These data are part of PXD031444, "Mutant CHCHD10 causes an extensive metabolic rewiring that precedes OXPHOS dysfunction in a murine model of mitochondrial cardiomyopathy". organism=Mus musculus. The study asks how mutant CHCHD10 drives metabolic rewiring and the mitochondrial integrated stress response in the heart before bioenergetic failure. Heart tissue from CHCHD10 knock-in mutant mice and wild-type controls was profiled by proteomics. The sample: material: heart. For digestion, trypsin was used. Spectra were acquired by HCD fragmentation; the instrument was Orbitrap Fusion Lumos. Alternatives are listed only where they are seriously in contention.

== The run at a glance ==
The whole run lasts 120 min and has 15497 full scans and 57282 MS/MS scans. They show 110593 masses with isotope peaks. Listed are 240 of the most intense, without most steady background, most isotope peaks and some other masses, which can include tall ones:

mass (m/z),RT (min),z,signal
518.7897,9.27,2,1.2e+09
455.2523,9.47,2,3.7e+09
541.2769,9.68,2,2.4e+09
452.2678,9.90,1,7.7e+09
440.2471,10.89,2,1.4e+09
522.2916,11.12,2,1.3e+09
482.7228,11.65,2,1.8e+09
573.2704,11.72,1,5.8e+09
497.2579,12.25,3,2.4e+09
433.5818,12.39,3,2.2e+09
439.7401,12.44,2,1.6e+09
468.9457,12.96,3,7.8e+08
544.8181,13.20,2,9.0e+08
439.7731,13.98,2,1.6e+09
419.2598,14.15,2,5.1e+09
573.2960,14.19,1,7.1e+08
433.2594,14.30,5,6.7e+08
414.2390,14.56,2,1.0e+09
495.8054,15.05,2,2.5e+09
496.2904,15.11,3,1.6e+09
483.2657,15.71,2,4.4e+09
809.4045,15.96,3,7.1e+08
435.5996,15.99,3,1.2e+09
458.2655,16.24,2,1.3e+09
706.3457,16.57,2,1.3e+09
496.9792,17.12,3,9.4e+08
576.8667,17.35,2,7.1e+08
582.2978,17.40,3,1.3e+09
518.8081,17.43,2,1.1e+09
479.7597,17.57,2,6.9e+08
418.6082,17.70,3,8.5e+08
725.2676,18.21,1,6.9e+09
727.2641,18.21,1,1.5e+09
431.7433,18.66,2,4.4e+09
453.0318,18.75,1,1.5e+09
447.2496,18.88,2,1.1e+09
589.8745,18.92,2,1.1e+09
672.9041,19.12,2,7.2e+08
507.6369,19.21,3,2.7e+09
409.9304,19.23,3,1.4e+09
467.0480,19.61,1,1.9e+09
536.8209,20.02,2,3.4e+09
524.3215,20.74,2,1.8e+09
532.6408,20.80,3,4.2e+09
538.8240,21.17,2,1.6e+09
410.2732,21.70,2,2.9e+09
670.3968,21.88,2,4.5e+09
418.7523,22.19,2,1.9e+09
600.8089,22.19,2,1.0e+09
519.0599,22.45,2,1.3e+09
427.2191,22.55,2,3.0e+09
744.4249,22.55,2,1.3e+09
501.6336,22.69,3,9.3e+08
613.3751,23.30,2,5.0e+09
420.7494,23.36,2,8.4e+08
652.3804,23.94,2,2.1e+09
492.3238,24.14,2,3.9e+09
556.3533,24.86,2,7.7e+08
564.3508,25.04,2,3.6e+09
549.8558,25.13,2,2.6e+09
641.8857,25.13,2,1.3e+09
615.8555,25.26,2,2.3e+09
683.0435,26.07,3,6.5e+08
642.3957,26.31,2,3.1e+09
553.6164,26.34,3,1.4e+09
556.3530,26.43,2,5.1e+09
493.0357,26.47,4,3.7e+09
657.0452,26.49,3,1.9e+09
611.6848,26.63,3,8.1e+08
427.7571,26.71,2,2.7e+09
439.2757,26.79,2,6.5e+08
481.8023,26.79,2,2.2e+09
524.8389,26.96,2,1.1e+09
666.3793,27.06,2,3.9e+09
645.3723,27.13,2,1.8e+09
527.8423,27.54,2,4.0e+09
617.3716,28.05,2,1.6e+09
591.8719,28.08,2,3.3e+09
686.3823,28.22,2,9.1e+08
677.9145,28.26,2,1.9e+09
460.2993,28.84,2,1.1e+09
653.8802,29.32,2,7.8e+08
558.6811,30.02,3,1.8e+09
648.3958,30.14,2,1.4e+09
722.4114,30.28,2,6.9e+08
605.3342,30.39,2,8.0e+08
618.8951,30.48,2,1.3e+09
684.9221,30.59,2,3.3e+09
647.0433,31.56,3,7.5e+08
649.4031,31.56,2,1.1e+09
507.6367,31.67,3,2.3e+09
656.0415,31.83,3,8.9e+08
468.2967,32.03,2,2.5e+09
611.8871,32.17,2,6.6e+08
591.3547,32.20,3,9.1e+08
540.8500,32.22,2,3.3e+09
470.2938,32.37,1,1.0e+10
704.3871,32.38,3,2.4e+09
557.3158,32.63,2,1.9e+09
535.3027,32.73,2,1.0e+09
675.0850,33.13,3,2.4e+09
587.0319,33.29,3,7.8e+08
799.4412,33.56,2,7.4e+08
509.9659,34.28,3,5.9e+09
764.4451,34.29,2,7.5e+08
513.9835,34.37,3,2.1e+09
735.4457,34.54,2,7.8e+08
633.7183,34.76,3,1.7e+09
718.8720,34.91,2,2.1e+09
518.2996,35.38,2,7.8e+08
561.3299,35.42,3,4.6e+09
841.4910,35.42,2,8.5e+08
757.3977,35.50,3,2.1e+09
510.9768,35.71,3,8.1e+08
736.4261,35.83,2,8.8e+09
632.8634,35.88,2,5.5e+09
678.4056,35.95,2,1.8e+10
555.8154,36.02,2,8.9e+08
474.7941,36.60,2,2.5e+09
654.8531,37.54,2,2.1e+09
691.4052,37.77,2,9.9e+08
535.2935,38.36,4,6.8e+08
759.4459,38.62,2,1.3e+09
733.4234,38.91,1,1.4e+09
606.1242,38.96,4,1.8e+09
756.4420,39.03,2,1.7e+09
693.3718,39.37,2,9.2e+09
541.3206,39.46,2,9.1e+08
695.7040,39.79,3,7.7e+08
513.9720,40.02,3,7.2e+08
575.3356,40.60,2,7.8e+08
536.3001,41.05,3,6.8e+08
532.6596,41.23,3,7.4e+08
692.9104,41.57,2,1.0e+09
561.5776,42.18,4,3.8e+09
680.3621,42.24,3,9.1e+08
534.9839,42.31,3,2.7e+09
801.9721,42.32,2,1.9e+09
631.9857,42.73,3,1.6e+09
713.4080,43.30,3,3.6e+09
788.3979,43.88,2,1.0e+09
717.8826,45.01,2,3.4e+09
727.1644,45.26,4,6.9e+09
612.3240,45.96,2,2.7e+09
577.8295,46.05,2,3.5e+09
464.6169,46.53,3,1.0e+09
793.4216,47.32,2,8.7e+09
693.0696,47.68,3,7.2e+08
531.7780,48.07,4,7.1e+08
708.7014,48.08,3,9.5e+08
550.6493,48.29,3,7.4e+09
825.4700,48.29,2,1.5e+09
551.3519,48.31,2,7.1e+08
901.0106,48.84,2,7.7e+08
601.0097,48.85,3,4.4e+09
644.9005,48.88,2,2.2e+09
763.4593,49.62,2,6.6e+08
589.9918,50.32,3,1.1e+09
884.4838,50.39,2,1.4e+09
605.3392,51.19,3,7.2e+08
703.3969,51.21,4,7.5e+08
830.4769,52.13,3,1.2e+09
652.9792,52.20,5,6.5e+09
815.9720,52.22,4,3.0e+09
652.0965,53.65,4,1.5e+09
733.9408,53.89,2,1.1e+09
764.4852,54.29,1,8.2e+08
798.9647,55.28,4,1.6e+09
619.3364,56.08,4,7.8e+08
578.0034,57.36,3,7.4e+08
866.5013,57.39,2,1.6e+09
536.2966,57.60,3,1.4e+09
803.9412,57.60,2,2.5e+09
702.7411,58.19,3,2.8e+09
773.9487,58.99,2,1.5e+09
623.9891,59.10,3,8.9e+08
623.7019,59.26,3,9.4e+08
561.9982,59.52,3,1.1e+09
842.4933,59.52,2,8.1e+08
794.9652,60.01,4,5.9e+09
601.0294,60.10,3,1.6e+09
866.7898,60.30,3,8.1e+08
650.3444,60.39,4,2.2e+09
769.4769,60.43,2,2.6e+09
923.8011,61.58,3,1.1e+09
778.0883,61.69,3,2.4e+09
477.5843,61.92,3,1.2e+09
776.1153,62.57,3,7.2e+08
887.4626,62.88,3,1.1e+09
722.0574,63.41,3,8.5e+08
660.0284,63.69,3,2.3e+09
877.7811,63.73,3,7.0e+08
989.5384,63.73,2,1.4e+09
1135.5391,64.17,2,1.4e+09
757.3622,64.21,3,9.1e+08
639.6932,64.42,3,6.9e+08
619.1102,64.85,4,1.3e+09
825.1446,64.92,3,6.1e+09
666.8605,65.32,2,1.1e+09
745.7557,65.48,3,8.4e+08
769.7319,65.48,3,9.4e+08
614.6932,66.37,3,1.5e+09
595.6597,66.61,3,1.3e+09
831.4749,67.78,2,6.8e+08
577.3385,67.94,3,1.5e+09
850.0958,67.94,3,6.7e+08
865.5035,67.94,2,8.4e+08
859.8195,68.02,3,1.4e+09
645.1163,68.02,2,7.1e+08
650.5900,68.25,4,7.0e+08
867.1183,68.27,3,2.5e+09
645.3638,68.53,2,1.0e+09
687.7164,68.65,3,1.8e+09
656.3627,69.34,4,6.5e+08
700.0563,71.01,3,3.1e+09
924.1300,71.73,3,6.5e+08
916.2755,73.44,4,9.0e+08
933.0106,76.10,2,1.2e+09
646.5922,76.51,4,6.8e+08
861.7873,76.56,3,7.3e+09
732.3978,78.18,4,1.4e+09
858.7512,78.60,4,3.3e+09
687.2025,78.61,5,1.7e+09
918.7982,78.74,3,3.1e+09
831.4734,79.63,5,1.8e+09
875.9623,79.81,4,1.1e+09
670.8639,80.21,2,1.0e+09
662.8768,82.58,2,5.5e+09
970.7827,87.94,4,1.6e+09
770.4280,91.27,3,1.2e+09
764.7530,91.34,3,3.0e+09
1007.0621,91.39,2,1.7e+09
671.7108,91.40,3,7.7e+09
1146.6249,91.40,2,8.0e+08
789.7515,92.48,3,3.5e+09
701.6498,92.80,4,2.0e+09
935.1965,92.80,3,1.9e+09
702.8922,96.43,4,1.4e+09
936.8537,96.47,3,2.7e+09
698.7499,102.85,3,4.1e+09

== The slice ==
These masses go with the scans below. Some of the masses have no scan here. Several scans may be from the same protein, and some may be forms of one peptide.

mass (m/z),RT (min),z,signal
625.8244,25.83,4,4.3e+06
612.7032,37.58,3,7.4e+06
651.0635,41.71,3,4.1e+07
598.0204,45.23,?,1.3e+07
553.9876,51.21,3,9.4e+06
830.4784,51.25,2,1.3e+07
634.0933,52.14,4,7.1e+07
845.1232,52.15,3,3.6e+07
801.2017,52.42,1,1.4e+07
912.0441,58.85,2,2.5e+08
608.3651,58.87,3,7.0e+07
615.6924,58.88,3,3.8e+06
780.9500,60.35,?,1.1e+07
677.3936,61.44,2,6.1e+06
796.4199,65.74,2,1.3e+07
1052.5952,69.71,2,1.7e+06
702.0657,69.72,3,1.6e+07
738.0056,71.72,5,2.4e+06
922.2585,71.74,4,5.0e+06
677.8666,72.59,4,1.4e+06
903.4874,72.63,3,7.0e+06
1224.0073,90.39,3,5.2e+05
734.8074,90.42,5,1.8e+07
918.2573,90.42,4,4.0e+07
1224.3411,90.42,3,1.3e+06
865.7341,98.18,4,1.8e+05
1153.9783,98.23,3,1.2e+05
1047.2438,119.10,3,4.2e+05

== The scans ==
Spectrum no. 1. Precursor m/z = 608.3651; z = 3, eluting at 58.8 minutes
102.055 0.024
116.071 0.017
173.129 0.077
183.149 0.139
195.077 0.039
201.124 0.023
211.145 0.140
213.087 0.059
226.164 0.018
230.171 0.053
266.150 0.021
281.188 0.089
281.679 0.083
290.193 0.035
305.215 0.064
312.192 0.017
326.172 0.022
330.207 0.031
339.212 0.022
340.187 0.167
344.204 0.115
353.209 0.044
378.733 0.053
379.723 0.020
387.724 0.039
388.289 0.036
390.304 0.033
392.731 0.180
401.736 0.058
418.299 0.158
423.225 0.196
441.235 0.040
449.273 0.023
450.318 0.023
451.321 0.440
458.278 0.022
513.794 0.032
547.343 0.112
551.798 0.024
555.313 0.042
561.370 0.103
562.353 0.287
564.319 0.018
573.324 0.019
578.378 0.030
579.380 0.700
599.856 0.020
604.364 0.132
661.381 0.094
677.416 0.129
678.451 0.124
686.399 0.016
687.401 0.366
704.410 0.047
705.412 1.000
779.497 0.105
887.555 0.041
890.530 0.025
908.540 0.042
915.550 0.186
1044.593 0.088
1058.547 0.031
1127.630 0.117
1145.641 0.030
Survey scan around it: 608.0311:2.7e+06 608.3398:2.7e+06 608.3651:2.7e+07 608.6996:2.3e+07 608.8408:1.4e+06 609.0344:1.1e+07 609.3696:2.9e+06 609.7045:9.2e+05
Rank 1: [+304.2071]-IEGTPLETVQK[+304.2071]
Match probability: 0.99
Protein: NADH dehydrogenase [ubiquinone] 1 beta subcomplex subunit 3 (Ndufb3, Q9CQZ6)
Fragment ions: {"y1": 451.321, "y1²⁺": 226.164, "y2": 579.380, "y2²⁺": 290.193, "y3": 678.451, "y4": 779.497, "y5": 908.540, "b1": 418.299, "b2": 547.343, "b3": 604.364, "b4": 705.412, "b6": 915.550, "b7": 1044.593, "b8": 1145.641, "y2-H2O": 561.370, "y2-NH3": 562.353, "y2-NH3²⁺": 281.679, "y5-H2O": 890.530, "b4-H2O": 687.401, "b8-H2O": 1127.630, "a1": 390.304, "a4": 677.416, "a6": 887.555, "int. TV-CO": 173.129, "int. PL-CO": 183.149, "int. TV": 201.124, "int. PL": 211.145, "int. TPL": 312.192, "int. PLE": 340.187, "int. TPLE": 441.235, "imm(E)": 102.055, "whole tag": 305.215}

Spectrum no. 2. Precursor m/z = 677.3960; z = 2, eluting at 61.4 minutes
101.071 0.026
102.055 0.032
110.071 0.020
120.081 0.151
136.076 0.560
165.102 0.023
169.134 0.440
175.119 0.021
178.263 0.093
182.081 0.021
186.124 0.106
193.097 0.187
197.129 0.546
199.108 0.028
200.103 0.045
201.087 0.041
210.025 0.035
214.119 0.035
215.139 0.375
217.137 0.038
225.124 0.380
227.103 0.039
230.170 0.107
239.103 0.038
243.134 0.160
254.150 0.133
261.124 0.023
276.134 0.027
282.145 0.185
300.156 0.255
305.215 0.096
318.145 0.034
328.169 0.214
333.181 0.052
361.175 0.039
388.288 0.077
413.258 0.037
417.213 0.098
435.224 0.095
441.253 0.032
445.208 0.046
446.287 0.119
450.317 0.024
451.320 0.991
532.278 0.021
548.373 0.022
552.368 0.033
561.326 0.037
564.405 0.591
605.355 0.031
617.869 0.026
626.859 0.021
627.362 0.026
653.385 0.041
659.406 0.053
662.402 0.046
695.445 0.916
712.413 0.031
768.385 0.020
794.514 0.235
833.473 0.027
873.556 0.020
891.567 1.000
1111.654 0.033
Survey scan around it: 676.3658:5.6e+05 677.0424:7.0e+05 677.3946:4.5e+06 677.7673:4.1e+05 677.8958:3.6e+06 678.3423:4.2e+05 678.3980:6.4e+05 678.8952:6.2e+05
Rank 1: EIGYPVMIK[+304.2071]
Match probability: 0.99
Protein: Propionyl-CoA carboxylase alpha chain, mitochondrial (Pcca, Q91ZA3)
Fragment ions: {"y1": 451.320, "y2": 564.405, "y3": 695.445, "y4": 794.514, "y5": 891.567, "y5²⁺": 446.287, "y7": 1111.654, "b2": 243.134, "b3": 300.156, "b2-H2O": 225.124, "b3-H2O": 282.145, "b4-H2O": 445.208, "a1": 102.055, "a2": 215.139, "int. PV-CO": 169.134, "int. PV": 197.129, "int. YP": 261.124, "int. GYP": 318.145, "int. PVM": 328.169, "int. GYPV": 417.213, "int. PVMI": 441.253, "imm(Y)": 136.076, "whole tag": 305.215}

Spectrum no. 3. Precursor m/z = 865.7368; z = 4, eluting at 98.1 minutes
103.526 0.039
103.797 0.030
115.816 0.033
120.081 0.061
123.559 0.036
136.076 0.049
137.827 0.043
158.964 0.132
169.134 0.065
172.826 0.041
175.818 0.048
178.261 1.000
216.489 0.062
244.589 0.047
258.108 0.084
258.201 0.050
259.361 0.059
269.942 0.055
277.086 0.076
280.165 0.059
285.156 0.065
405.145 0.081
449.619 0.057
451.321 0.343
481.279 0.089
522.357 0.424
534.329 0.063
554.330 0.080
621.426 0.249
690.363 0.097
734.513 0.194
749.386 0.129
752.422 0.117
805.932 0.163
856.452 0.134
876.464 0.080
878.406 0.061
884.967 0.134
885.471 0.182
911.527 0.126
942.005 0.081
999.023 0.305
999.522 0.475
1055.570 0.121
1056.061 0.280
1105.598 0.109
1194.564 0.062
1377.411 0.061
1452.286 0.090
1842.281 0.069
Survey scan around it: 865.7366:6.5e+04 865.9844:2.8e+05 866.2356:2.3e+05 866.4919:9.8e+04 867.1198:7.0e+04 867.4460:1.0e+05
Rank 1: [+304.2071]-LQVEHPVTEC[+57.0215]ITGLDLVQEM[+15.9949]ILVAK[+304.2071]
Match probability: 0.99
Protein: Propionyl-CoA carboxylase alpha chain, mitochondrial (Pcca, Q91ZA3)
Fragment ions: {"y1": 451.321, "y2": 522.357, "y3": 621.426, "y4": 734.513, "b5": 911.527, "b7²⁺": 554.330, "b10²⁺": 749.386, "b11²⁺": 805.932, "b12²⁺": 856.452, "b13²⁺": 884.967, "b15²⁺": 999.023, "b16²⁺": 1055.570, "int. QEM[+15.9949]": 405.145, "b13²⁺ isotope": 885.471, "b15²⁺ isotope": 999.522}

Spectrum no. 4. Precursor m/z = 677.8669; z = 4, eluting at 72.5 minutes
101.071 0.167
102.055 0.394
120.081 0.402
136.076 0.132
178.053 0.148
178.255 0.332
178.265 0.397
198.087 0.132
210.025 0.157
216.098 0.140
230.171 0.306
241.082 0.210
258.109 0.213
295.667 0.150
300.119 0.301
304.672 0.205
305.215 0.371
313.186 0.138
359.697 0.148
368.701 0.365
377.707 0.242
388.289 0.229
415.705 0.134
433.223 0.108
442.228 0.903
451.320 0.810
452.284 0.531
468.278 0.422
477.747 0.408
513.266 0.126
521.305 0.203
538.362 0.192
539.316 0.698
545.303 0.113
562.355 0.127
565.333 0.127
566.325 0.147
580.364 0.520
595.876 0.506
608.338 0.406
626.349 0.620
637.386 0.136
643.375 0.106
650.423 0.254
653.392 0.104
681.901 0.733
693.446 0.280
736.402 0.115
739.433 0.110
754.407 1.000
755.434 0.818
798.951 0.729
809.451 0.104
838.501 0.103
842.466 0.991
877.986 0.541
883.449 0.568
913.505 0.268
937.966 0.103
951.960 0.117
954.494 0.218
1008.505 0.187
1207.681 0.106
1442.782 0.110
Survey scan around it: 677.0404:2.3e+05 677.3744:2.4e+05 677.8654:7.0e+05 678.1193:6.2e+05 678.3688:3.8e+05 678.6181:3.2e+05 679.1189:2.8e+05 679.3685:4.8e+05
Rank 1: [+304.2071]-FSSQEAASSFGDDRLLIEK[+304.2071]
Match probability: 0.99
Protein: Propionyl-CoA carboxylase alpha chain, mitochondrial (Pcca, Q91ZA3)
Fragment ions: {"y1": 451.320, "y2": 580.364, "y3": 693.446, "y6²⁺": 538.362, "y7²⁺": 595.876, "y8²⁺": 653.392, "y9²⁺": 681.901, "y10²⁺": 755.434, "y11²⁺": 798.951, "y12²⁺": 842.466, "y13²⁺": 877.986, "y14²⁺": 913.505, "b1": 452.284, "b2": 539.316, "b3": 626.349, "b4": 754.407, "b5": 883.449, "b6": 954.494, "b15²⁺": 951.960, "b16²⁺": 1008.505, "y2-H2O": 562.355, "b2-H2O": 521.305, "b3-H2O": 608.338, "b4-H2O": 736.402, "int. SQ-H2O": 198.087, "int. SQ": 216.098, "int. QE": 258.109, "imm(Q)": 101.071, "imm(E)": 102.055, "imm(F)": 120.081, "whole tag": 305.215}

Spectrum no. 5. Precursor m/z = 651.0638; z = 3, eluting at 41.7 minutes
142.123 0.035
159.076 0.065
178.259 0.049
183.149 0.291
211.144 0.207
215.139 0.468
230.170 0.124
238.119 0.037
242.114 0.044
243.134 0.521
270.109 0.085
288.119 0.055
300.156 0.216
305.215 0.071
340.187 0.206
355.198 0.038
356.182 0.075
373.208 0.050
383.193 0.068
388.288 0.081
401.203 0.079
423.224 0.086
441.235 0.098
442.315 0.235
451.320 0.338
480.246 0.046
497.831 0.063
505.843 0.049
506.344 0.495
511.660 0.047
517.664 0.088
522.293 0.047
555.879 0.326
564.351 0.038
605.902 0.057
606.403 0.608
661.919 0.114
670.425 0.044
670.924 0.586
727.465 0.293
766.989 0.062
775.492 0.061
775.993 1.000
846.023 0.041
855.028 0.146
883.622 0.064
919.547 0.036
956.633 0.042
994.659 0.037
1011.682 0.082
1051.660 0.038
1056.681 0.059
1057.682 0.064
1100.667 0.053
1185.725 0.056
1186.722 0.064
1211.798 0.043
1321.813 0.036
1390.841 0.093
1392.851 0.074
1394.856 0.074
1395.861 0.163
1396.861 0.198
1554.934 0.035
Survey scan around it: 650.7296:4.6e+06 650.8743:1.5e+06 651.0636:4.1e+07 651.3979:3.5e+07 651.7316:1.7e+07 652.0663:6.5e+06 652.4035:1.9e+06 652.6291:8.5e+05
Rank 1: IEGTPLETVQK[+304.2071]K[+304.2071]
Match probability: 0.99
Protein: NADH dehydrogenase [ubiquinone] 1 beta subcomplex subunit 3 (Ndufb3, Q9CQZ6)
Fragment ions: {"y1": 451.320, "y2": 883.622, "y2²⁺": 442.315, "y3": 1011.682, "y3²⁺": 506.344, "y4²⁺": 555.879, "y5": 1211.798, "y5²⁺": 606.403, "y6²⁺": 670.924, "y7²⁺": 727.465, "y8²⁺": 775.993, "y10²⁺": 855.028, "y11²⁺": 919.547, "b2": 243.134, "b3": 300.156, "b4": 401.203, "y3-NH3": 994.659, "y3-NH3²⁺": 497.831, "y6-H2O²⁺": 661.919, "y8-H2O²⁺": 766.989, "y10-H2O²⁺": 846.023, "b4-H2O": 383.193, "b5-H2O": 480.246, "a2": 215.139, "a4": 373.208, "int. GT": 159.076, "int. PL-CO": 183.149, "int. PL": 211.144, "int. EGT-H2O": 270.109, "int. EGT": 288.119, "int. PLE": 340.187, "int. TPLE": 441.235, "whole tag": 305.215}

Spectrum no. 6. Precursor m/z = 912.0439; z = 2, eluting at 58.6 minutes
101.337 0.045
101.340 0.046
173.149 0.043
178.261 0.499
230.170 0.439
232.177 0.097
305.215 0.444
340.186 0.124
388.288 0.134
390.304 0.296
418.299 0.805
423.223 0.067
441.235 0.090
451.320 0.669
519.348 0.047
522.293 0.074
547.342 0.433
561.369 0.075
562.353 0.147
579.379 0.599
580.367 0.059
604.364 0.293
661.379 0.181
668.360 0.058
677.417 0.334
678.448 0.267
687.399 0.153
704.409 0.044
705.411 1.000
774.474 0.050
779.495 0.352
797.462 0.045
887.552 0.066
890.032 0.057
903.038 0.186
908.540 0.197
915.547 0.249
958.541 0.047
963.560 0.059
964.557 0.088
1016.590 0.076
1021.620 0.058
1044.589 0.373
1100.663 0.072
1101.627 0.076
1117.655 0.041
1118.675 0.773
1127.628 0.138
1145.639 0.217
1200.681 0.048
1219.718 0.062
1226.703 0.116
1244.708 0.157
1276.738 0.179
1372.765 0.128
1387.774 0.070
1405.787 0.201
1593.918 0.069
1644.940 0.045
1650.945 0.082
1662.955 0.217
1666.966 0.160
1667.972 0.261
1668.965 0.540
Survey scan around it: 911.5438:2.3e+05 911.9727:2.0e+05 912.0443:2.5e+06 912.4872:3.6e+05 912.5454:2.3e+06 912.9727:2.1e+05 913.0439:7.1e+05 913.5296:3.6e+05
Same neutral mass as scan 1, at another charge and at about the same time. Recurring here: scan 1's b6, b7, b8, y1, y2, y3, y4 and y5.
Rank 1: [+304.2071]-IEGTPLETVQK[+304.2071]
Match probability: 0.99
Protein: NADH dehydrogenase [ubiquinone] 1 beta subcomplex subunit 3 (Ndufb3, Q9CQZ6)
Fragment ions: {"y1": 451.320, "y2": 579.379, "y3": 678.448, "y4": 779.495, "y5": 908.540, "y6": 1021.620, "y7": 1118.675, "y8": 1219.718, "y9": 1276.738, "y10": 1405.787, "b1": 418.299, "b2": 547.342, "b3": 604.364, "b4": 705.411, "b6": 915.547, "b7": 1044.589, "b8": 1145.639, "b9": 1244.708, "b10": 1372.765, "y2-H2O": 561.369, "y2-NH3": 562.353, "y7-H2O": 1100.663, "y10-H2O": 1387.774, "b4-H2O": 687.399, "b8-H2O": 1127.628, "b9-H2O": 1226.703, "a1": 390.304, "a2": 519.348, "a4": 677.417, "a6": 887.552, "a7": 1016.590, "precursor-H2O²⁺": 903.038, "int. PLE": 340.186, "int. TPLE": 441.235, "int. PLETVQ": 668.360, "whole tag": 305.215}

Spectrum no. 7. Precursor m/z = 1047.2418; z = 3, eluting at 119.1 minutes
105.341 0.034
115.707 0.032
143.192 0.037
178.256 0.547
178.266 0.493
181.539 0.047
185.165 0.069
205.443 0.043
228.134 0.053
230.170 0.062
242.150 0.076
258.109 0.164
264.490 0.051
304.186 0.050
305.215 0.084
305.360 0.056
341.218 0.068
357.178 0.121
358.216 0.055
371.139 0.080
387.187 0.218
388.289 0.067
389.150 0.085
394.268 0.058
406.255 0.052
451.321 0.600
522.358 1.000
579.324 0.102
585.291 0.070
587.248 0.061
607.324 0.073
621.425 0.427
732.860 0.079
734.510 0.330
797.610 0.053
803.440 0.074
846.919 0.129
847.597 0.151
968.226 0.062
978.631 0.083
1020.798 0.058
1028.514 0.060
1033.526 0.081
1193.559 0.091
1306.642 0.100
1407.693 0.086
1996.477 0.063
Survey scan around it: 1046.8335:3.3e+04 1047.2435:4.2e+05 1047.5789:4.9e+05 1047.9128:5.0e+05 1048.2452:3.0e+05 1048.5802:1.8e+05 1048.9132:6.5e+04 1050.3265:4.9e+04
Relative to scan 3, the neutral mass is about 320.21 Da lighter. The peaks in common include scan 3's y1, y2, y3 and y4.
Rank 1: LQVEHPVTEC[+57.0215]ITGLDLVQEMILVAK[+304.2071]
Match probability: 0.99
Protein: Propionyl-CoA carboxylase alpha chain, mitochondrial (Pcca, Q91ZA3)
Fragment ions: {"y1": 451.321, "y2": 522.358, "y3": 621.425, "y4": 734.510, "y5": 847.597, "y6": 978.631, "b2": 242.150, "b3": 341.218, "b5": 607.324, "b7": 803.440, "b9": 1033.526, "b10": 1193.559, "b11": 1306.642, "b12": 1407.693, "b13²⁺": 732.860, "b15²⁺": 846.919, "a5": 579.324, "int. QV": 228.134, "int. QE": 258.109, "int. QVE": 357.178, "int. MIL": 358.216, "int. QEM-H2O": 371.139, "int. TGLD": 387.187, "int. QEM": 389.150, "int. PVTEC[+57.0215]": 587.248, "whole tag": 305.215}

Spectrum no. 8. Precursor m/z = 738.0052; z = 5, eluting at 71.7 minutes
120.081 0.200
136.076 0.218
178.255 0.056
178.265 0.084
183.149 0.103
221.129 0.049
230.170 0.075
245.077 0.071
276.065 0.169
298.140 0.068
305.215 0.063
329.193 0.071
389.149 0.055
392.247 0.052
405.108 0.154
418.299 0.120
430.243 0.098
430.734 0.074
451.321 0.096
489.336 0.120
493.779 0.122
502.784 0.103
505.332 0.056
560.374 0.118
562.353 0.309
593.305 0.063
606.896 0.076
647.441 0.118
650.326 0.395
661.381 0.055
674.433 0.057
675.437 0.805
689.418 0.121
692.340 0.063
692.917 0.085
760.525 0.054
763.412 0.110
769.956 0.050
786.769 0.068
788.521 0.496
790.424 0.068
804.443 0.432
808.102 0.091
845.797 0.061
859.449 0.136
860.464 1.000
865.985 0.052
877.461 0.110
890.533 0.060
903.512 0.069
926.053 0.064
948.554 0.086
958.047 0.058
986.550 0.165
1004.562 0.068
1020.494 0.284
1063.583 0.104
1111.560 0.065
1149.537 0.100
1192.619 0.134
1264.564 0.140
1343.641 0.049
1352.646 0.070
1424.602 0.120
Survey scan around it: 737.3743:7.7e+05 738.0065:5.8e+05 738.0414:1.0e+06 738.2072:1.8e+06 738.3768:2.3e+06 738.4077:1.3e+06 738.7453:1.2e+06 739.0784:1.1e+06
Rank 1: [+304.2071]-LAAEDVTFIGPDTHAIQAM[+15.9949]GDK[+304.2071]IESK[+304.2071]
Match probability: 0.99
Protein: Propionyl-CoA carboxylase alpha chain, mitochondrial (Pcca, Q91ZA3)
Fragment ions: {"y1": 451.321, "y5²⁺": 606.896, "y7²⁺": 692.917, "y10²⁺": 865.985, "y12²⁺": 958.047, "y17³⁺": 808.102, "y18³⁺": 845.797, "b1": 418.299, "b2": 489.336, "b3": 560.374, "b4": 689.418, "b5": 804.443, "b6": 903.512, "b7": 1004.562, "y12-CH4SO²⁺": 926.053, "b7-H2O": 986.550, "b14-H2O²⁺": 877.461, "imm(F)": 120.081, "whole tag": 305.215}
Likely also present: [+304.2071]-SLGLIC[+57.0215]DEC[+57.0215]PIGYTGPR, charge 3, m/z 738.04; its peaks: y3 329.193, y4 430.243, b2 505.332, b3 562.353, y5 593.305, y6 650.326, b4 675.437, y7 763.412, b5 788.521, y8 860.464, b6 948.554, y9 1020.494, b7 1063.583, y10 1149.537, b8 1192.619, y11 1264.564, b9 1352.646, y12 1424.602

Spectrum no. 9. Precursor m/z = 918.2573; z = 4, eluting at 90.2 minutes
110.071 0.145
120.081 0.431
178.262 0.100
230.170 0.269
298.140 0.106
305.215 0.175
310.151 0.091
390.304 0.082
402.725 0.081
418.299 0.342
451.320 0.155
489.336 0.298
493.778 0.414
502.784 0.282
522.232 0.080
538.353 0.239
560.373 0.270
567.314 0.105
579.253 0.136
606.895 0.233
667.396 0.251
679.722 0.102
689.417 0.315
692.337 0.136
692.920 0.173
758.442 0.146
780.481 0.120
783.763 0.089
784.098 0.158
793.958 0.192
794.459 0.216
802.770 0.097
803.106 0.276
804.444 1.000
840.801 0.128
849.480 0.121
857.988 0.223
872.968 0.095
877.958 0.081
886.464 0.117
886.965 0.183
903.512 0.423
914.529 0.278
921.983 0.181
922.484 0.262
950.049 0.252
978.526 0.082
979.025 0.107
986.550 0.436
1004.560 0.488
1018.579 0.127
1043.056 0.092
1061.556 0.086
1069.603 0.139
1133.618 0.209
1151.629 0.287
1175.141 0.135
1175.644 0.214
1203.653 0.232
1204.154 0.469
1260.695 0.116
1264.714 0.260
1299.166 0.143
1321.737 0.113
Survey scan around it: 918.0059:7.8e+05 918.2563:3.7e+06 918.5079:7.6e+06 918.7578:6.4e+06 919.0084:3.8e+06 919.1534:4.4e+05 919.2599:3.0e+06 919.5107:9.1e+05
Against scan 8, the neutral mass is about 15.99 Da lighter. Recurring here: scan 8's b3, b4, b5, b6, b7, y1, y5²⁺ and y7²⁺. Moved by the same mass, divided by the ion's charge: that scan's y10²⁺ to 857.988, y12²⁺ to 950.049, y17³⁺ to 802.770.
Rank 1: [+304.2071]-LAAEDVTFIGPDTHAIQAMGDK[+304.2071]IESK[+304.2071]
Match probability: 0.99
Protein: Propionyl-CoA carboxylase alpha chain, mitochondrial (Pcca, Q91ZA3)
Fragment ions: {"y1": 451.320, "y2": 538.353, "y3": 667.396, "y4": 780.481, "y5²⁺": 606.895, "y7²⁺": 692.920, "y8²⁺": 758.442, "y9²⁺": 793.958, "y10²⁺": 857.988, "y11²⁺": 914.529, "y12²⁺": 950.049, "y13²⁺": 1018.579, "y16²⁺": 1175.141, "y16³⁺": 783.763, "y17²⁺": 1203.653, "y17³⁺": 802.770, "b1": 418.299, "b2": 489.336, "b3": 560.373, "b4": 689.417, "b5": 804.444, "b6": 903.512, "b7": 1004.560, "b8": 1151.629, "b9": 1264.714, "b10": 1321.737, "b14²⁺": 886.464, "b15²⁺": 921.983, "b16²⁺": 978.526, "y10-NH3²⁺": 849.480, "b7-H2O": 986.550, "b8-H2O": 1133.618, "a1": 390.304, "int. THA": 310.151, "int. PDTHA": 522.232, "imm(H)": 110.071, "imm(F)": 120.081, "whole tag": 305.215, "y16³⁺ isotope": 784.098, "y9²⁺ isotope": 794.459, "b14²⁺ isotope": 886.965, "b15²⁺ isotope": 922.484, "b16²⁺ isotope": 979.025, "y16²⁺ isotope": 1175.644, "y17²⁺ isotope": 1204.154}

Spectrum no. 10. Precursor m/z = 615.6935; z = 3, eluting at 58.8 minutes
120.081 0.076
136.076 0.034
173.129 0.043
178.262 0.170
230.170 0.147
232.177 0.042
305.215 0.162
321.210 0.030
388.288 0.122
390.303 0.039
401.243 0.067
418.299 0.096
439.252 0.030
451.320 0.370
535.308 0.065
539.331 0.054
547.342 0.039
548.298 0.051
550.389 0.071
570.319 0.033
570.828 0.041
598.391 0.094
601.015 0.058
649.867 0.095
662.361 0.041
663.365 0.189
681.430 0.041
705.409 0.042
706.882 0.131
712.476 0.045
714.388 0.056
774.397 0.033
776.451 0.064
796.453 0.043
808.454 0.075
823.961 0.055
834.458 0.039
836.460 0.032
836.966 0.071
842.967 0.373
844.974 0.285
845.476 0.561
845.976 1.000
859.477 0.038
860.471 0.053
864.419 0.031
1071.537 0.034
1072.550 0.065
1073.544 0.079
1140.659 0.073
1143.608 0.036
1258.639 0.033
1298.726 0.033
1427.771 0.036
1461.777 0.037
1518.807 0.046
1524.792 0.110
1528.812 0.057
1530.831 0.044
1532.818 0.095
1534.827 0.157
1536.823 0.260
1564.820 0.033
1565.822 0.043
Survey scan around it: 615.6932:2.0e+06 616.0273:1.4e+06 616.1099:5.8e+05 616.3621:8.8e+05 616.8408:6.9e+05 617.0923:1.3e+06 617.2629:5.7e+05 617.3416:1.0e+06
Rank 1: unassigned

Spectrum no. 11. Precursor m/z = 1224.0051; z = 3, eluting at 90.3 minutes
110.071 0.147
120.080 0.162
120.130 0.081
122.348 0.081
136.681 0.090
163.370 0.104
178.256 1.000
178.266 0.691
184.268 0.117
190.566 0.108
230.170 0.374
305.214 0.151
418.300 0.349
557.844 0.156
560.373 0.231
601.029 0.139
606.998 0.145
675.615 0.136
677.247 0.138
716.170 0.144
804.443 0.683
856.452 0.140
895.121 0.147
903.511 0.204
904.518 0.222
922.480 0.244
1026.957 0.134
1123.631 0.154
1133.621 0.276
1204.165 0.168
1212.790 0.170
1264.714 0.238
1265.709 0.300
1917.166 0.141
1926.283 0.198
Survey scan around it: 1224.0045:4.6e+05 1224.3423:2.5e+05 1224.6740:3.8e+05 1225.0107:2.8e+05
Same neutral mass as scan 9, at another charge and at about the same time. The peaks in common include scan 9's b1, b3, b5, b6 and b9.
Rank 1: [+304.2071]-LAAEDVTFIGPDTHAIQAMGDK[+304.2071]IESK[+304.2071]
Match probability: 0.60
Protein: Propionyl-CoA carboxylase alpha chain, mitochondrial (Pcca, Q91ZA3), if the peptide is right
Fragment ions: {"y5": 1212.790, "b1": 418.300, "b3": 560.373, "b5": 804.443, "b6": 903.511, "b9": 1264.714, "b8-H2O": 1133.621, "imm(H)": 110.071, "imm(F)": 120.080, "whole tag": 305.214, "b6 isotope": 904.518, "b9 isotope": 1265.709}

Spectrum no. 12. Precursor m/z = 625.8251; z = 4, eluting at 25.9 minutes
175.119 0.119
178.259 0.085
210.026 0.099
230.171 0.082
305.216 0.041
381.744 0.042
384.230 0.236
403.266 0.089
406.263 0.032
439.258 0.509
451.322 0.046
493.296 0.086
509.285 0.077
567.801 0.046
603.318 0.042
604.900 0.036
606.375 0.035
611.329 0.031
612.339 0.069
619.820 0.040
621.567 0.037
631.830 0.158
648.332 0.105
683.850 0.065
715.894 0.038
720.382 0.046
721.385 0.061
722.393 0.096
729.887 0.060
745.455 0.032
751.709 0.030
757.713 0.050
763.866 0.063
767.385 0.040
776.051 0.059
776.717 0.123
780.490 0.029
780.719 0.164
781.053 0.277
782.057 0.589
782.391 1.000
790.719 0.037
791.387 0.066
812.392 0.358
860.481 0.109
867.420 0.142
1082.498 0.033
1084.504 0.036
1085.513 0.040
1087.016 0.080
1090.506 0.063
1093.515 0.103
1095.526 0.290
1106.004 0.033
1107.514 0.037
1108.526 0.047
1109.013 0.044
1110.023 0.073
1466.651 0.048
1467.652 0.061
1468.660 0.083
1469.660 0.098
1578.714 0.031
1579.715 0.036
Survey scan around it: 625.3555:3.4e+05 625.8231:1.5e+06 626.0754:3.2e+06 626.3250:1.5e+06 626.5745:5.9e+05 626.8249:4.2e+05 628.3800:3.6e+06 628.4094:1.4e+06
Rank 1: [+304.2071]-TSIRDPC[+57.0215]AGPVC[+57.0215]DC[+57.0215]K[+304.2071]R
Match probability: 0.99
Protein: Voltage-dependent calcium channel subunit alpha-2/delta-1 (Cacna2d1, O08532)
Fragment ions: {"y1": 175.119, "y3²⁺": 384.230, "y7²⁺": 619.820, "y8²⁺": 648.332, "y9²⁺": 683.850, "y10²⁺": 763.866, "y11²⁺": 812.392, "b1": 406.263, "b2": 493.296, "b3": 606.375, "b4²⁺": 381.744, "b5²⁺": 439.258, "b7²⁺": 567.801, "b8²⁺": 603.318, "b9²⁺": 631.830, "b11²⁺": 729.887, "b13²⁺": 867.420, "b4-NH3": 745.455, "b5-NH3": 860.481, "precursor-NH3⁴⁺": 621.567, "whole tag": 305.216}

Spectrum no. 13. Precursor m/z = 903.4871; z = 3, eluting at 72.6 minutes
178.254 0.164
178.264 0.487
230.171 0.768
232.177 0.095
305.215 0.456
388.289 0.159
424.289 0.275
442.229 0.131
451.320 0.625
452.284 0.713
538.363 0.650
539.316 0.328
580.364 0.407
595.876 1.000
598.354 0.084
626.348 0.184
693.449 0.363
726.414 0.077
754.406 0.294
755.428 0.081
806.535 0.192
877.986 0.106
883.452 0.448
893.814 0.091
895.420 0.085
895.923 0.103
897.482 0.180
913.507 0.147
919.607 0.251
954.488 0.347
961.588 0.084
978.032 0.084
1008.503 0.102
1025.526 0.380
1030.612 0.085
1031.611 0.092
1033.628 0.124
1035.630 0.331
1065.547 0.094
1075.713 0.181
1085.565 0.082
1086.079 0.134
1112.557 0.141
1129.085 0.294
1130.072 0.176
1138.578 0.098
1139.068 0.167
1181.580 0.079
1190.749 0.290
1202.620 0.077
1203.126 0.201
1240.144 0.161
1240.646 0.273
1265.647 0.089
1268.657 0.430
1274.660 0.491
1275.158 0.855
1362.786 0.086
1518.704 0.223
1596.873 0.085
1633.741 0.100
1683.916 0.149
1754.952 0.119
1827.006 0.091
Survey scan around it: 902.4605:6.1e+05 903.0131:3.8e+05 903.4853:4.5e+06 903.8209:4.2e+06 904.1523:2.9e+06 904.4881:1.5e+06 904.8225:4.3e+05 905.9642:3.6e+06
The same neutral mass as scan 4, at another charge and at about the same time. The peaks in common include scan 4's y1, y2, y3, y6²⁺, y7²⁺, y10²⁺, y13²⁺ and y14²⁺.
Rank 1: [+304.2071]-FSSQEAASSFGDDRLLIEK[+304.2071]
Match probability: 0.99
Protein: Propionyl-CoA carboxylase alpha chain, mitochondrial (Pcca, Q91ZA3)
Fragment ions: {"y1": 451.320, "y2": 580.364, "y3": 693.449, "y4": 806.535, "y5": 919.607, "y6": 1075.713, "y6²⁺": 538.363, "y7": 1190.749, "y7²⁺": 595.876, "y9": 1362.786, "y10²⁺": 755.428, "y12": 1683.916, "y13": 1754.952, "y13²⁺": 877.986, "y14²⁺": 913.507, "y15²⁺": 978.032, "y17²⁺": 1085.565, "y18²⁺": 1129.085, "b1": 452.284, "b2": 539.316, "b3": 626.348, "b4": 754.406, "b5": 883.452, "b6": 954.488, "b7": 1025.526, "b8": 1112.557, "b12": 1518.704, "b13": 1633.741, "b14²⁺": 895.420, "b16²⁺": 1008.503, "b9-H2O": 1181.580, "a1": 424.289, "a3": 598.354, "a4": 726.414, "precursor-H2O³⁺": 897.482, "whole tag": 305.215, "b14²⁺ isotope": 895.923}

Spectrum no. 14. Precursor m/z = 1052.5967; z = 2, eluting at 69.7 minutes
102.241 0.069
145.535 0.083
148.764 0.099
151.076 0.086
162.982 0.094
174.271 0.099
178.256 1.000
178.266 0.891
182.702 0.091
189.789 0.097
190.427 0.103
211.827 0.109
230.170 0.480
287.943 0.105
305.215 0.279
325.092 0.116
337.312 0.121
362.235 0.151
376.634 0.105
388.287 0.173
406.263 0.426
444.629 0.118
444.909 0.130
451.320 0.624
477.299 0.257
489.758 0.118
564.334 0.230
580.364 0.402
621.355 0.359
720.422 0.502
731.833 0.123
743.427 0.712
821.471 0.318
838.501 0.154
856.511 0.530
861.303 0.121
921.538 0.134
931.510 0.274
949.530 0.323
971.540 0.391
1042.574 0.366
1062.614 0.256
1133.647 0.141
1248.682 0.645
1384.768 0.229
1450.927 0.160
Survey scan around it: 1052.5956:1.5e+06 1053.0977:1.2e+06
Rank 1: [+304.2071]-TASGVTQLADIYEK[+304.2071]
Match probability: 0.99
Protein: Voltage-dependent calcium channel subunit alpha-2/delta-1 (Cacna2d1, O08532)
Fragment ions: {"y1": 451.320, "y2": 580.364, "y3": 743.427, "y4": 856.511, "y5": 971.540, "y6": 1042.574, "y9": 1384.768, "b1": 406.263, "b2": 477.299, "b3": 564.334, "b4": 621.355, "b5": 720.422, "b6": 821.471, "b7": 949.530, "b8": 1062.614, "b9": 1133.647, "b10": 1248.682, "y4-H2O": 838.501, "b7-H2O": 931.510, "a7": 921.538, "whole tag": 305.215}

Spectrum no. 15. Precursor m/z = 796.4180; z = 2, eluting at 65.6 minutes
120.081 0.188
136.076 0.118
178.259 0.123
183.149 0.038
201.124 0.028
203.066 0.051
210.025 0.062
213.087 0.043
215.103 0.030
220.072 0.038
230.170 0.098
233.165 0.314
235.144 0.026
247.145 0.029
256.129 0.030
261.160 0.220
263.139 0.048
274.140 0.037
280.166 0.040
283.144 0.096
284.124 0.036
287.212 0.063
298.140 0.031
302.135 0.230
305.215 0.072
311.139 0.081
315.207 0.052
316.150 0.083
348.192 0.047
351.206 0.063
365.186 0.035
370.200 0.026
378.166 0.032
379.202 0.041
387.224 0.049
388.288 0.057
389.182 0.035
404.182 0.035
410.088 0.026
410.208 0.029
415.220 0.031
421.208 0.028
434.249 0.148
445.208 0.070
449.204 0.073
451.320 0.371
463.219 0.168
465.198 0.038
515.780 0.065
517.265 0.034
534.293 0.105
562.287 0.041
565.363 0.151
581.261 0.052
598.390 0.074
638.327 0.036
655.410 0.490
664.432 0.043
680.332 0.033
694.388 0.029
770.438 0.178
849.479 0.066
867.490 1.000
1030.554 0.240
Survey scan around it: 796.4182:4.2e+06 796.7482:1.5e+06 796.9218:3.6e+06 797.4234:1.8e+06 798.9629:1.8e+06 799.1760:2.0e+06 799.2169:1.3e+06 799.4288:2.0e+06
Rank 1: FLSDVYPDGFK[+304.2071]
Match probability: 0.99
Protein: Propionyl-CoA carboxylase alpha chain, mitochondrial (Pcca, Q91ZA3)
Fragment ions: {"y1": 451.320, "y2": 598.390, "y3": 655.410, "y4": 770.438, "y5": 867.490, "y5²⁺": 434.249, "y6": 1030.554, "y6²⁺": 515.780, "b2": 261.160, "b3": 348.192, "b4": 463.219, "b5": 562.287, "y5-H2O": 849.479, "b4-H2O": 445.208, "a2": 233.165, "a5": 534.293, "int. LS": 201.124, "int. SD": 203.066, "int. PD": 213.087, "int. DV": 215.103, "int. VY-CO": 235.144, "int. VY": 263.139, "int. SDV-H2O": 284.124, "int. LSD-H2O": 298.140, "int. SDV": 302.135, "int. LSD": 316.150, "int. DVY": 378.166, "int. LSDV": 415.220, "int. SDVY": 465.198, "imm(F)": 120.081, "imm(Y)": 136.076, "whole tag": 305.215}

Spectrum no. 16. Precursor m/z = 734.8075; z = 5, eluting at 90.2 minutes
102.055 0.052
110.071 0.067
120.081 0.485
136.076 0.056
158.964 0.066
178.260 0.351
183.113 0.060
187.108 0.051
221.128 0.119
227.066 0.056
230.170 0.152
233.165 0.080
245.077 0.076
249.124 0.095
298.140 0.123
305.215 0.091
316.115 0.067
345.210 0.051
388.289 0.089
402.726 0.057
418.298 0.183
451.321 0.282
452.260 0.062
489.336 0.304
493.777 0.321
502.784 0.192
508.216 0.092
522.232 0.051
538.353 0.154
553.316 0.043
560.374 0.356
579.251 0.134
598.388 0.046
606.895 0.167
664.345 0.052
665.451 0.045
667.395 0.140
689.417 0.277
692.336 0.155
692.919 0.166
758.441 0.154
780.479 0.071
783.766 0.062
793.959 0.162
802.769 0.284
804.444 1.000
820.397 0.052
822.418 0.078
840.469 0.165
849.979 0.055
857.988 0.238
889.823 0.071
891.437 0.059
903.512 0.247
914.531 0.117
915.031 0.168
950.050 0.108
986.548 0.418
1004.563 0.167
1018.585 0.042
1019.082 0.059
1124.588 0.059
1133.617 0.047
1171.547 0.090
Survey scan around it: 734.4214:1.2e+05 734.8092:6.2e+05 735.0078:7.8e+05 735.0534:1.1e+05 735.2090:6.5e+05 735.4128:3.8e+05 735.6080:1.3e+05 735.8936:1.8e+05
The same neutral mass as scan 9, in a different charge state and at about the same time. Recurring here: that scan's y8²⁺, y9²⁺, y10²⁺, y11²⁺, y12²⁺, y13²⁺, y16³⁺ and y17³⁺.
Rank 1: [+304.2071]-LAAEDVTFIGPDTHAIQAMGDK[+304.2071]IESK[+304.2071]
Match probability: 0.99
Protein: Propionyl-CoA carboxylase alpha chain, mitochondrial (Pcca, Q91ZA3)
Fragment ions: {"y1": 451.321, "y2": 538.353, "y3": 667.395, "y4": 780.479, "y5²⁺": 606.895, "y7²⁺": 692.919, "y8²⁺": 758.441, "y9²⁺": 793.959, "y10²⁺": 857.988, "y11²⁺": 914.531, "y12²⁺": 950.050, "y13²⁺": 1018.585, "y16³⁺": 783.766, "y17³⁺": 802.769, "y18³⁺": 840.469, "b1": 418.298, "b2": 489.336, "b3": 560.374, "b4": 689.417, "b5": 804.444, "b6": 903.512, "b7": 1004.563, "y5-NH3²⁺": 598.388, "b7-H2O": 986.548, "b8-H2O": 1133.617, "int. TF-CO": 221.128, "int. ED-H2O": 227.066, "int. ED": 245.077, "int. TF": 249.124, "int. AED": 316.115, "int. PDTHA": 522.232, "imm(E)": 102.055, "imm(H)": 110.071, "imm(F)": 120.081, "whole tag": 305.215, "y11²⁺ isotope": 915.031, "y13²⁺ isotope": 1019.082}

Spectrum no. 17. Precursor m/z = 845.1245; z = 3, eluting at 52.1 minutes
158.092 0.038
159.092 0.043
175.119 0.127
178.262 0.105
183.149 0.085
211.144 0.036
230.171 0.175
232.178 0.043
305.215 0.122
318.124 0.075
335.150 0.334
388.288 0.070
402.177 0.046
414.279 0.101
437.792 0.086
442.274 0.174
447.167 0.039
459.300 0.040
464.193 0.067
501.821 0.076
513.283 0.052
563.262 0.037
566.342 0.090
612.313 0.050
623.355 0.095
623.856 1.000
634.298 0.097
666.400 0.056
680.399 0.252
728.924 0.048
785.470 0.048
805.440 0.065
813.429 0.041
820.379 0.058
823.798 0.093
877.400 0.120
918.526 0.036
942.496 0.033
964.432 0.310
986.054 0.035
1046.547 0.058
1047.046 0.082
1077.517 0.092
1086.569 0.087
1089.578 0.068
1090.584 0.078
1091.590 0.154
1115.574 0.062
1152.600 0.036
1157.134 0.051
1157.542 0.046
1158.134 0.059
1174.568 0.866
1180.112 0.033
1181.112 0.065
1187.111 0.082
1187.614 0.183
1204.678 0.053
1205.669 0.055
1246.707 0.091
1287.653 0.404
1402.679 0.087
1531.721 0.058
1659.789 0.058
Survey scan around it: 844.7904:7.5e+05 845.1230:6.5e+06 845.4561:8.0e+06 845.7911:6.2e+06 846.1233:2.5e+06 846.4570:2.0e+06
Rank 1: [+304.2071]-HK[+304.2071]QEDIPISGWAVEC[+57.0215]R
Match probability: 0.99
Protein: Propionyl-CoA carboxylase alpha chain, mitochondrial (Pcca, Q91ZA3)
Fragment ions: {"y1": 175.119, "y2": 335.150, "y3": 464.193, "y4": 563.262, "y5": 634.298, "y6": 820.379, "y7": 877.400, "y8": 964.432, "y9": 1077.517, "y10": 1174.568, "y11": 1287.653, "y12": 1402.679, "y13": 1531.721, "y14": 1659.789, "y15²⁺": 1046.547, "b1": 442.274, "b2²⁺": 437.792, "b3²⁺": 501.821, "b4²⁺": 566.342, "b5": 1246.707, "b5²⁺": 623.856, "b6²⁺": 680.399, "b7²⁺": 728.924, "b8²⁺": 785.470, "b12²⁺": 986.054, "y1-NH3": 158.092, "y2-NH3": 318.124, "y3-NH3": 447.167, "y6-NH3²⁺": 402.177, "y10-NH3": 1157.542, "b14-NH3²⁺": 1091.590, "a1": 414.279, "int. IP-CO": 183.149, "int. IP": 211.144, "int. PISGWA": 612.313, "int. K[+304.2071]QED": 805.440, "imm(W)": 159.092, "whole tag": 305.215, "y15²⁺ isotope": 1047.046}

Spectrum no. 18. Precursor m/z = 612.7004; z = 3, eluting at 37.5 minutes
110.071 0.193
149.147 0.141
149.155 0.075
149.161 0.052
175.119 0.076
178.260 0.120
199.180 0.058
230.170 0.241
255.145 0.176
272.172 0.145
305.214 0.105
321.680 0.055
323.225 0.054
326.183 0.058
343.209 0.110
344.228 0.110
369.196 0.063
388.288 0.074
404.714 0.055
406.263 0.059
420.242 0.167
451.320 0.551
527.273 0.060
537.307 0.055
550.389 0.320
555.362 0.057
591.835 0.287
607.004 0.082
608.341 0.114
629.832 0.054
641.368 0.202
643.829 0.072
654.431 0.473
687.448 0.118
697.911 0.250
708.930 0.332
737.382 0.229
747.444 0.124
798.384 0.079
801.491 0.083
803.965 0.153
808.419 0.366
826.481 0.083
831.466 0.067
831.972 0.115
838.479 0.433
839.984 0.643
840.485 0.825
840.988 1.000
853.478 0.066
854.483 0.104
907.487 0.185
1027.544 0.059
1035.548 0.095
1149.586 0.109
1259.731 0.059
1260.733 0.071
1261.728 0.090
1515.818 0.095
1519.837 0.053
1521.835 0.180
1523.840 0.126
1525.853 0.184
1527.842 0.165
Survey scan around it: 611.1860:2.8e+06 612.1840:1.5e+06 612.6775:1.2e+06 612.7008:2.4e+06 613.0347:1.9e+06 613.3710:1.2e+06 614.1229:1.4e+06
Rank 1: [+304.2071]-DGTK[+304.2071]GDVLVAPR
Match probability: 0.99
Protein: Mitochondrial tRNA-specific 2-thiouridylase 1 (Trmu, Q9DAT5)
Fragment ions: {"y1": 175.119, "y2": 272.172, "y3": 343.209, "y5": 555.362, "y6": 654.431, "y8": 826.481, "y11²⁺": 708.930, "b1": 420.242, "b6²⁺": 591.835, "b7²⁺": 641.368, "b8²⁺": 697.911, "b9²⁺": 747.444, "y2-NH3": 255.145, "y3-NH3": 326.183, "whole tag": 305.214}
Likely also present: [+304.2071]-TMAEAVQNHVK[+304.2071], charge 3, m/z 612.68; its peaks: y1 451.320, b2 537.307, y2 550.389, b3 608.341, y3 687.448, b4 737.382, y4 801.491, b5 808.419, b6 907.487, b7 1035.548, b8 1149.586

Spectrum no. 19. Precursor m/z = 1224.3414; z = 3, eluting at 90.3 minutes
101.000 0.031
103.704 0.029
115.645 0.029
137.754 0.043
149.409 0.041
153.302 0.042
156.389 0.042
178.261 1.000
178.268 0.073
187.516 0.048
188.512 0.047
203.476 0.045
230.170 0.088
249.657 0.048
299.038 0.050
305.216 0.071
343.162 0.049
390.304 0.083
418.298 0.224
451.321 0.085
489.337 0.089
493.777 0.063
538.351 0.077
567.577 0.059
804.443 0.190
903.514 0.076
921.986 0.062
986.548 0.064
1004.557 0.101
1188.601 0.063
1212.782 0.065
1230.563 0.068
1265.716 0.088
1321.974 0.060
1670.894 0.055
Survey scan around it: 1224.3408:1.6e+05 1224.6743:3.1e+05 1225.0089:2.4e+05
Rank 1: [+304.2071]-LAAEDVTFIGPDTHAIQAMGDK[+304.2071]IESK[+304.2071] picked at isotope +1
Match probability: 0.90
Protein: Propionyl-CoA carboxylase alpha chain, mitochondrial (Pcca, Q91ZA3)
Fragment ions: {"y1": 451.321, "y2": 538.351, "y5": 1212.782, "b1": 418.298, "b2": 489.337, "b5": 804.443, "b6": 903.514, "b7": 1004.557, "b15²⁺": 921.986, "b7-H2O": 986.548, "a1": 390.304, "whole tag": 305.216}

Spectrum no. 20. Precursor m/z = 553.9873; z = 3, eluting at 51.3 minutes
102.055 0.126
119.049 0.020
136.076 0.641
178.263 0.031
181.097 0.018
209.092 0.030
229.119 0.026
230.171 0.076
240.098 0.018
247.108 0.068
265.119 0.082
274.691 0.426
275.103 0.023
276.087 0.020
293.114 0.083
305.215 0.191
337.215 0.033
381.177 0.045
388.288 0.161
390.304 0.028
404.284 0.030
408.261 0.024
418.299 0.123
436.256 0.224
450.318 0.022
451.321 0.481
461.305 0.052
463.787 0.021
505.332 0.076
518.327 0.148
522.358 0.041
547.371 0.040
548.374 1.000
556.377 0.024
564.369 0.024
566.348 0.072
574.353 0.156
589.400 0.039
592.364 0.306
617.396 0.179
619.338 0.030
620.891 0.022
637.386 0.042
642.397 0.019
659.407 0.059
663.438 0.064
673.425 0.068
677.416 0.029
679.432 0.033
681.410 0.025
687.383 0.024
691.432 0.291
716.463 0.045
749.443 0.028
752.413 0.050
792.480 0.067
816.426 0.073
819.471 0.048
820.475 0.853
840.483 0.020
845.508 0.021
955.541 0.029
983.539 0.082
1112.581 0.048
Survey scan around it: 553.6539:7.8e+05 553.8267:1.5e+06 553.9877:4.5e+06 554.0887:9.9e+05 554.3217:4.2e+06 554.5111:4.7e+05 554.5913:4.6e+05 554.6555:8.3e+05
Rank 1: [+304.2071]-LSSVEYEPK[+304.2071]
Match probability: 0.99
Protein: Propionyl-CoA carboxylase alpha chain, mitochondrial (Pcca, Q91ZA3)
Fragment ions: {"y1": 451.321, "y2": 548.374, "y2²⁺": 274.691, "y3": 677.416, "y4": 840.483, "b1": 418.299, "b2": 505.332, "b3": 592.364, "b4": 691.432, "b5": 820.475, "b6": 983.539, "b7": 1112.581, "y3-H2O": 659.407, "b3-H2O": 574.353, "b4-H2O": 673.425, "a1": 390.304, "a3": 564.369, "a4": 663.438, "a5": 792.480, "a6": 955.541, "int. VE": 229.119, "int. EY-CO": 265.119, "int. EY-H2O": 275.103, "int. EY": 293.114, "imm(E)": 102.055, "imm(Y)": 136.076, "whole tag": 305.215}

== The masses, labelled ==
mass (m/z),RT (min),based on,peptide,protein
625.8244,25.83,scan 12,[+304.2071]-TSIRDPC[+57.0215]AGPVC[+57.0215]DC[+57.0215]K[+304.2071]R,Cacna2d1
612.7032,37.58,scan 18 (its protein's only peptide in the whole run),[+304.2071]-DGTK[+304.2071]GDVLVAPR,Trmu (rests on one peptide)
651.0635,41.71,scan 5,IEGTPLETVQK[+304.2071]K[+304.2071],Ndufb3
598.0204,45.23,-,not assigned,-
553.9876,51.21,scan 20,[+304.2071]-LSSVEYEPK[+304.2071],Pcca
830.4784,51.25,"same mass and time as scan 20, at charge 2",[+304.2071]-LSSVEYEPK[+304.2071],Pcca
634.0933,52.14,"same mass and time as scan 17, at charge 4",[+304.2071]-HK[+304.2071]QEDIPISGWAVEC[+57.0215]R,Pcca
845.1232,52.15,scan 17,[+304.2071]-HK[+304.2071]QEDIPISGWAVEC[+57.0215]R,Pcca
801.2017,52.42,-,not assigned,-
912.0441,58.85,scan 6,[+304.2071]-IEGTPLETVQK[+304.2071],Ndufb3
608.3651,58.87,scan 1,[+304.2071]-IEGTPLETVQK[+304.2071],Ndufb3
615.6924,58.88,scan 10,not assigned,-
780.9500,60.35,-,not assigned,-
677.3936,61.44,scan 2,EIGYPVMIK[+304.2071],Pcca
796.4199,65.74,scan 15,FLSDVYPDGFK[+304.2071],Pcca
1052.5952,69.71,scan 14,[+304.2071]-TASGVTQLADIYEK[+304.2071],Cacna2d1
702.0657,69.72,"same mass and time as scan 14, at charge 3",[+304.2071]-TASGVTQLADIYEK[+304.2071],Cacna2d1
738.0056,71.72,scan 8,[+304.2071]-LAAEDVTFIGPDTHAIQAM[+15.9949]GDK[+304.2071]IESK[+304.2071],Pcca
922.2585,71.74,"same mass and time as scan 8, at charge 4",[+304.2071]-LAAEDVTFIGPDTHAIQAM[+15.9949]GDK[+304.2071]IESK[+304.2071],Pcca
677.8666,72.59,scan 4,[+304.2071]-FSSQEAASSFGDDRLLIEK[+304.2071],Pcca
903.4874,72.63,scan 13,[+304.2071]-FSSQEAASSFGDDRLLIEK[+304.2071],Pcca
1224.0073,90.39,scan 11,[+304.2071]-LAAEDVTFIGPDTHAIQAMGDK[+304.2071]IESK[+304.2071] (uncertain),"Pcca, if the peptide is right"
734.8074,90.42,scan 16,[+304.2071]-LAAEDVTFIGPDTHAIQAMGDK[+304.2071]IESK[+304.2071],Pcca
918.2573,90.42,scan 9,[+304.2071]-LAAEDVTFIGPDTHAIQAMGDK[+304.2071]IESK[+304.2071],Pcca
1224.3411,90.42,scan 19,[+304.2071]-LAAEDVTFIGPDTHAIQAMGDK[+304.2071]IESK[+304.2071] picked at isotope +1,Pcca
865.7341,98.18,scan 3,[+304.2071]-LQVEHPVTEC[+57.0215]ITGLDLVQEM[+15.9949]ILVAK[+304.2071],Pcca
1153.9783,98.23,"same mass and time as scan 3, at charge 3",[+304.2071]-LQVEHPVTEC[+57.0215]ITGLDLVQEM[+15.9949]ILVAK[+304.2071],Pcca
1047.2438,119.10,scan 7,LQVEHPVTEC[+57.0215]ITGLDLVQEMILVAK[+304.2071],Pcca

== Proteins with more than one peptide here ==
- Scans 1, 5 and 6: 2 peptides of NADH dehydrogenase [ubiquinone] 1 beta subcomplex subunit 3 (Ndufb3, Q9CQZ6). These scans cover residues 30-41 of its 104 residues.
- Scans 2, 3, 4, 7, 8, 9, 13, 15, 16, 17, 19 and 20: 7 peptides of Propionyl-CoA carboxylase alpha chain, mitochondrial (Pcca, Q91ZA3). These scans cover residues 47-55, 152-177, 207-215, 240-258, 350-374, 380-395 and 499-509 of its 724 residues. Scan 11 may belong here too.
- Scans 12 and 14: 2 peptides of Voltage-dependent calcium channel subunit alpha-2/delta-1 (Cacna2d1, O08532). These scans cover residues 50-63 and 828-843 of its 1103 residues.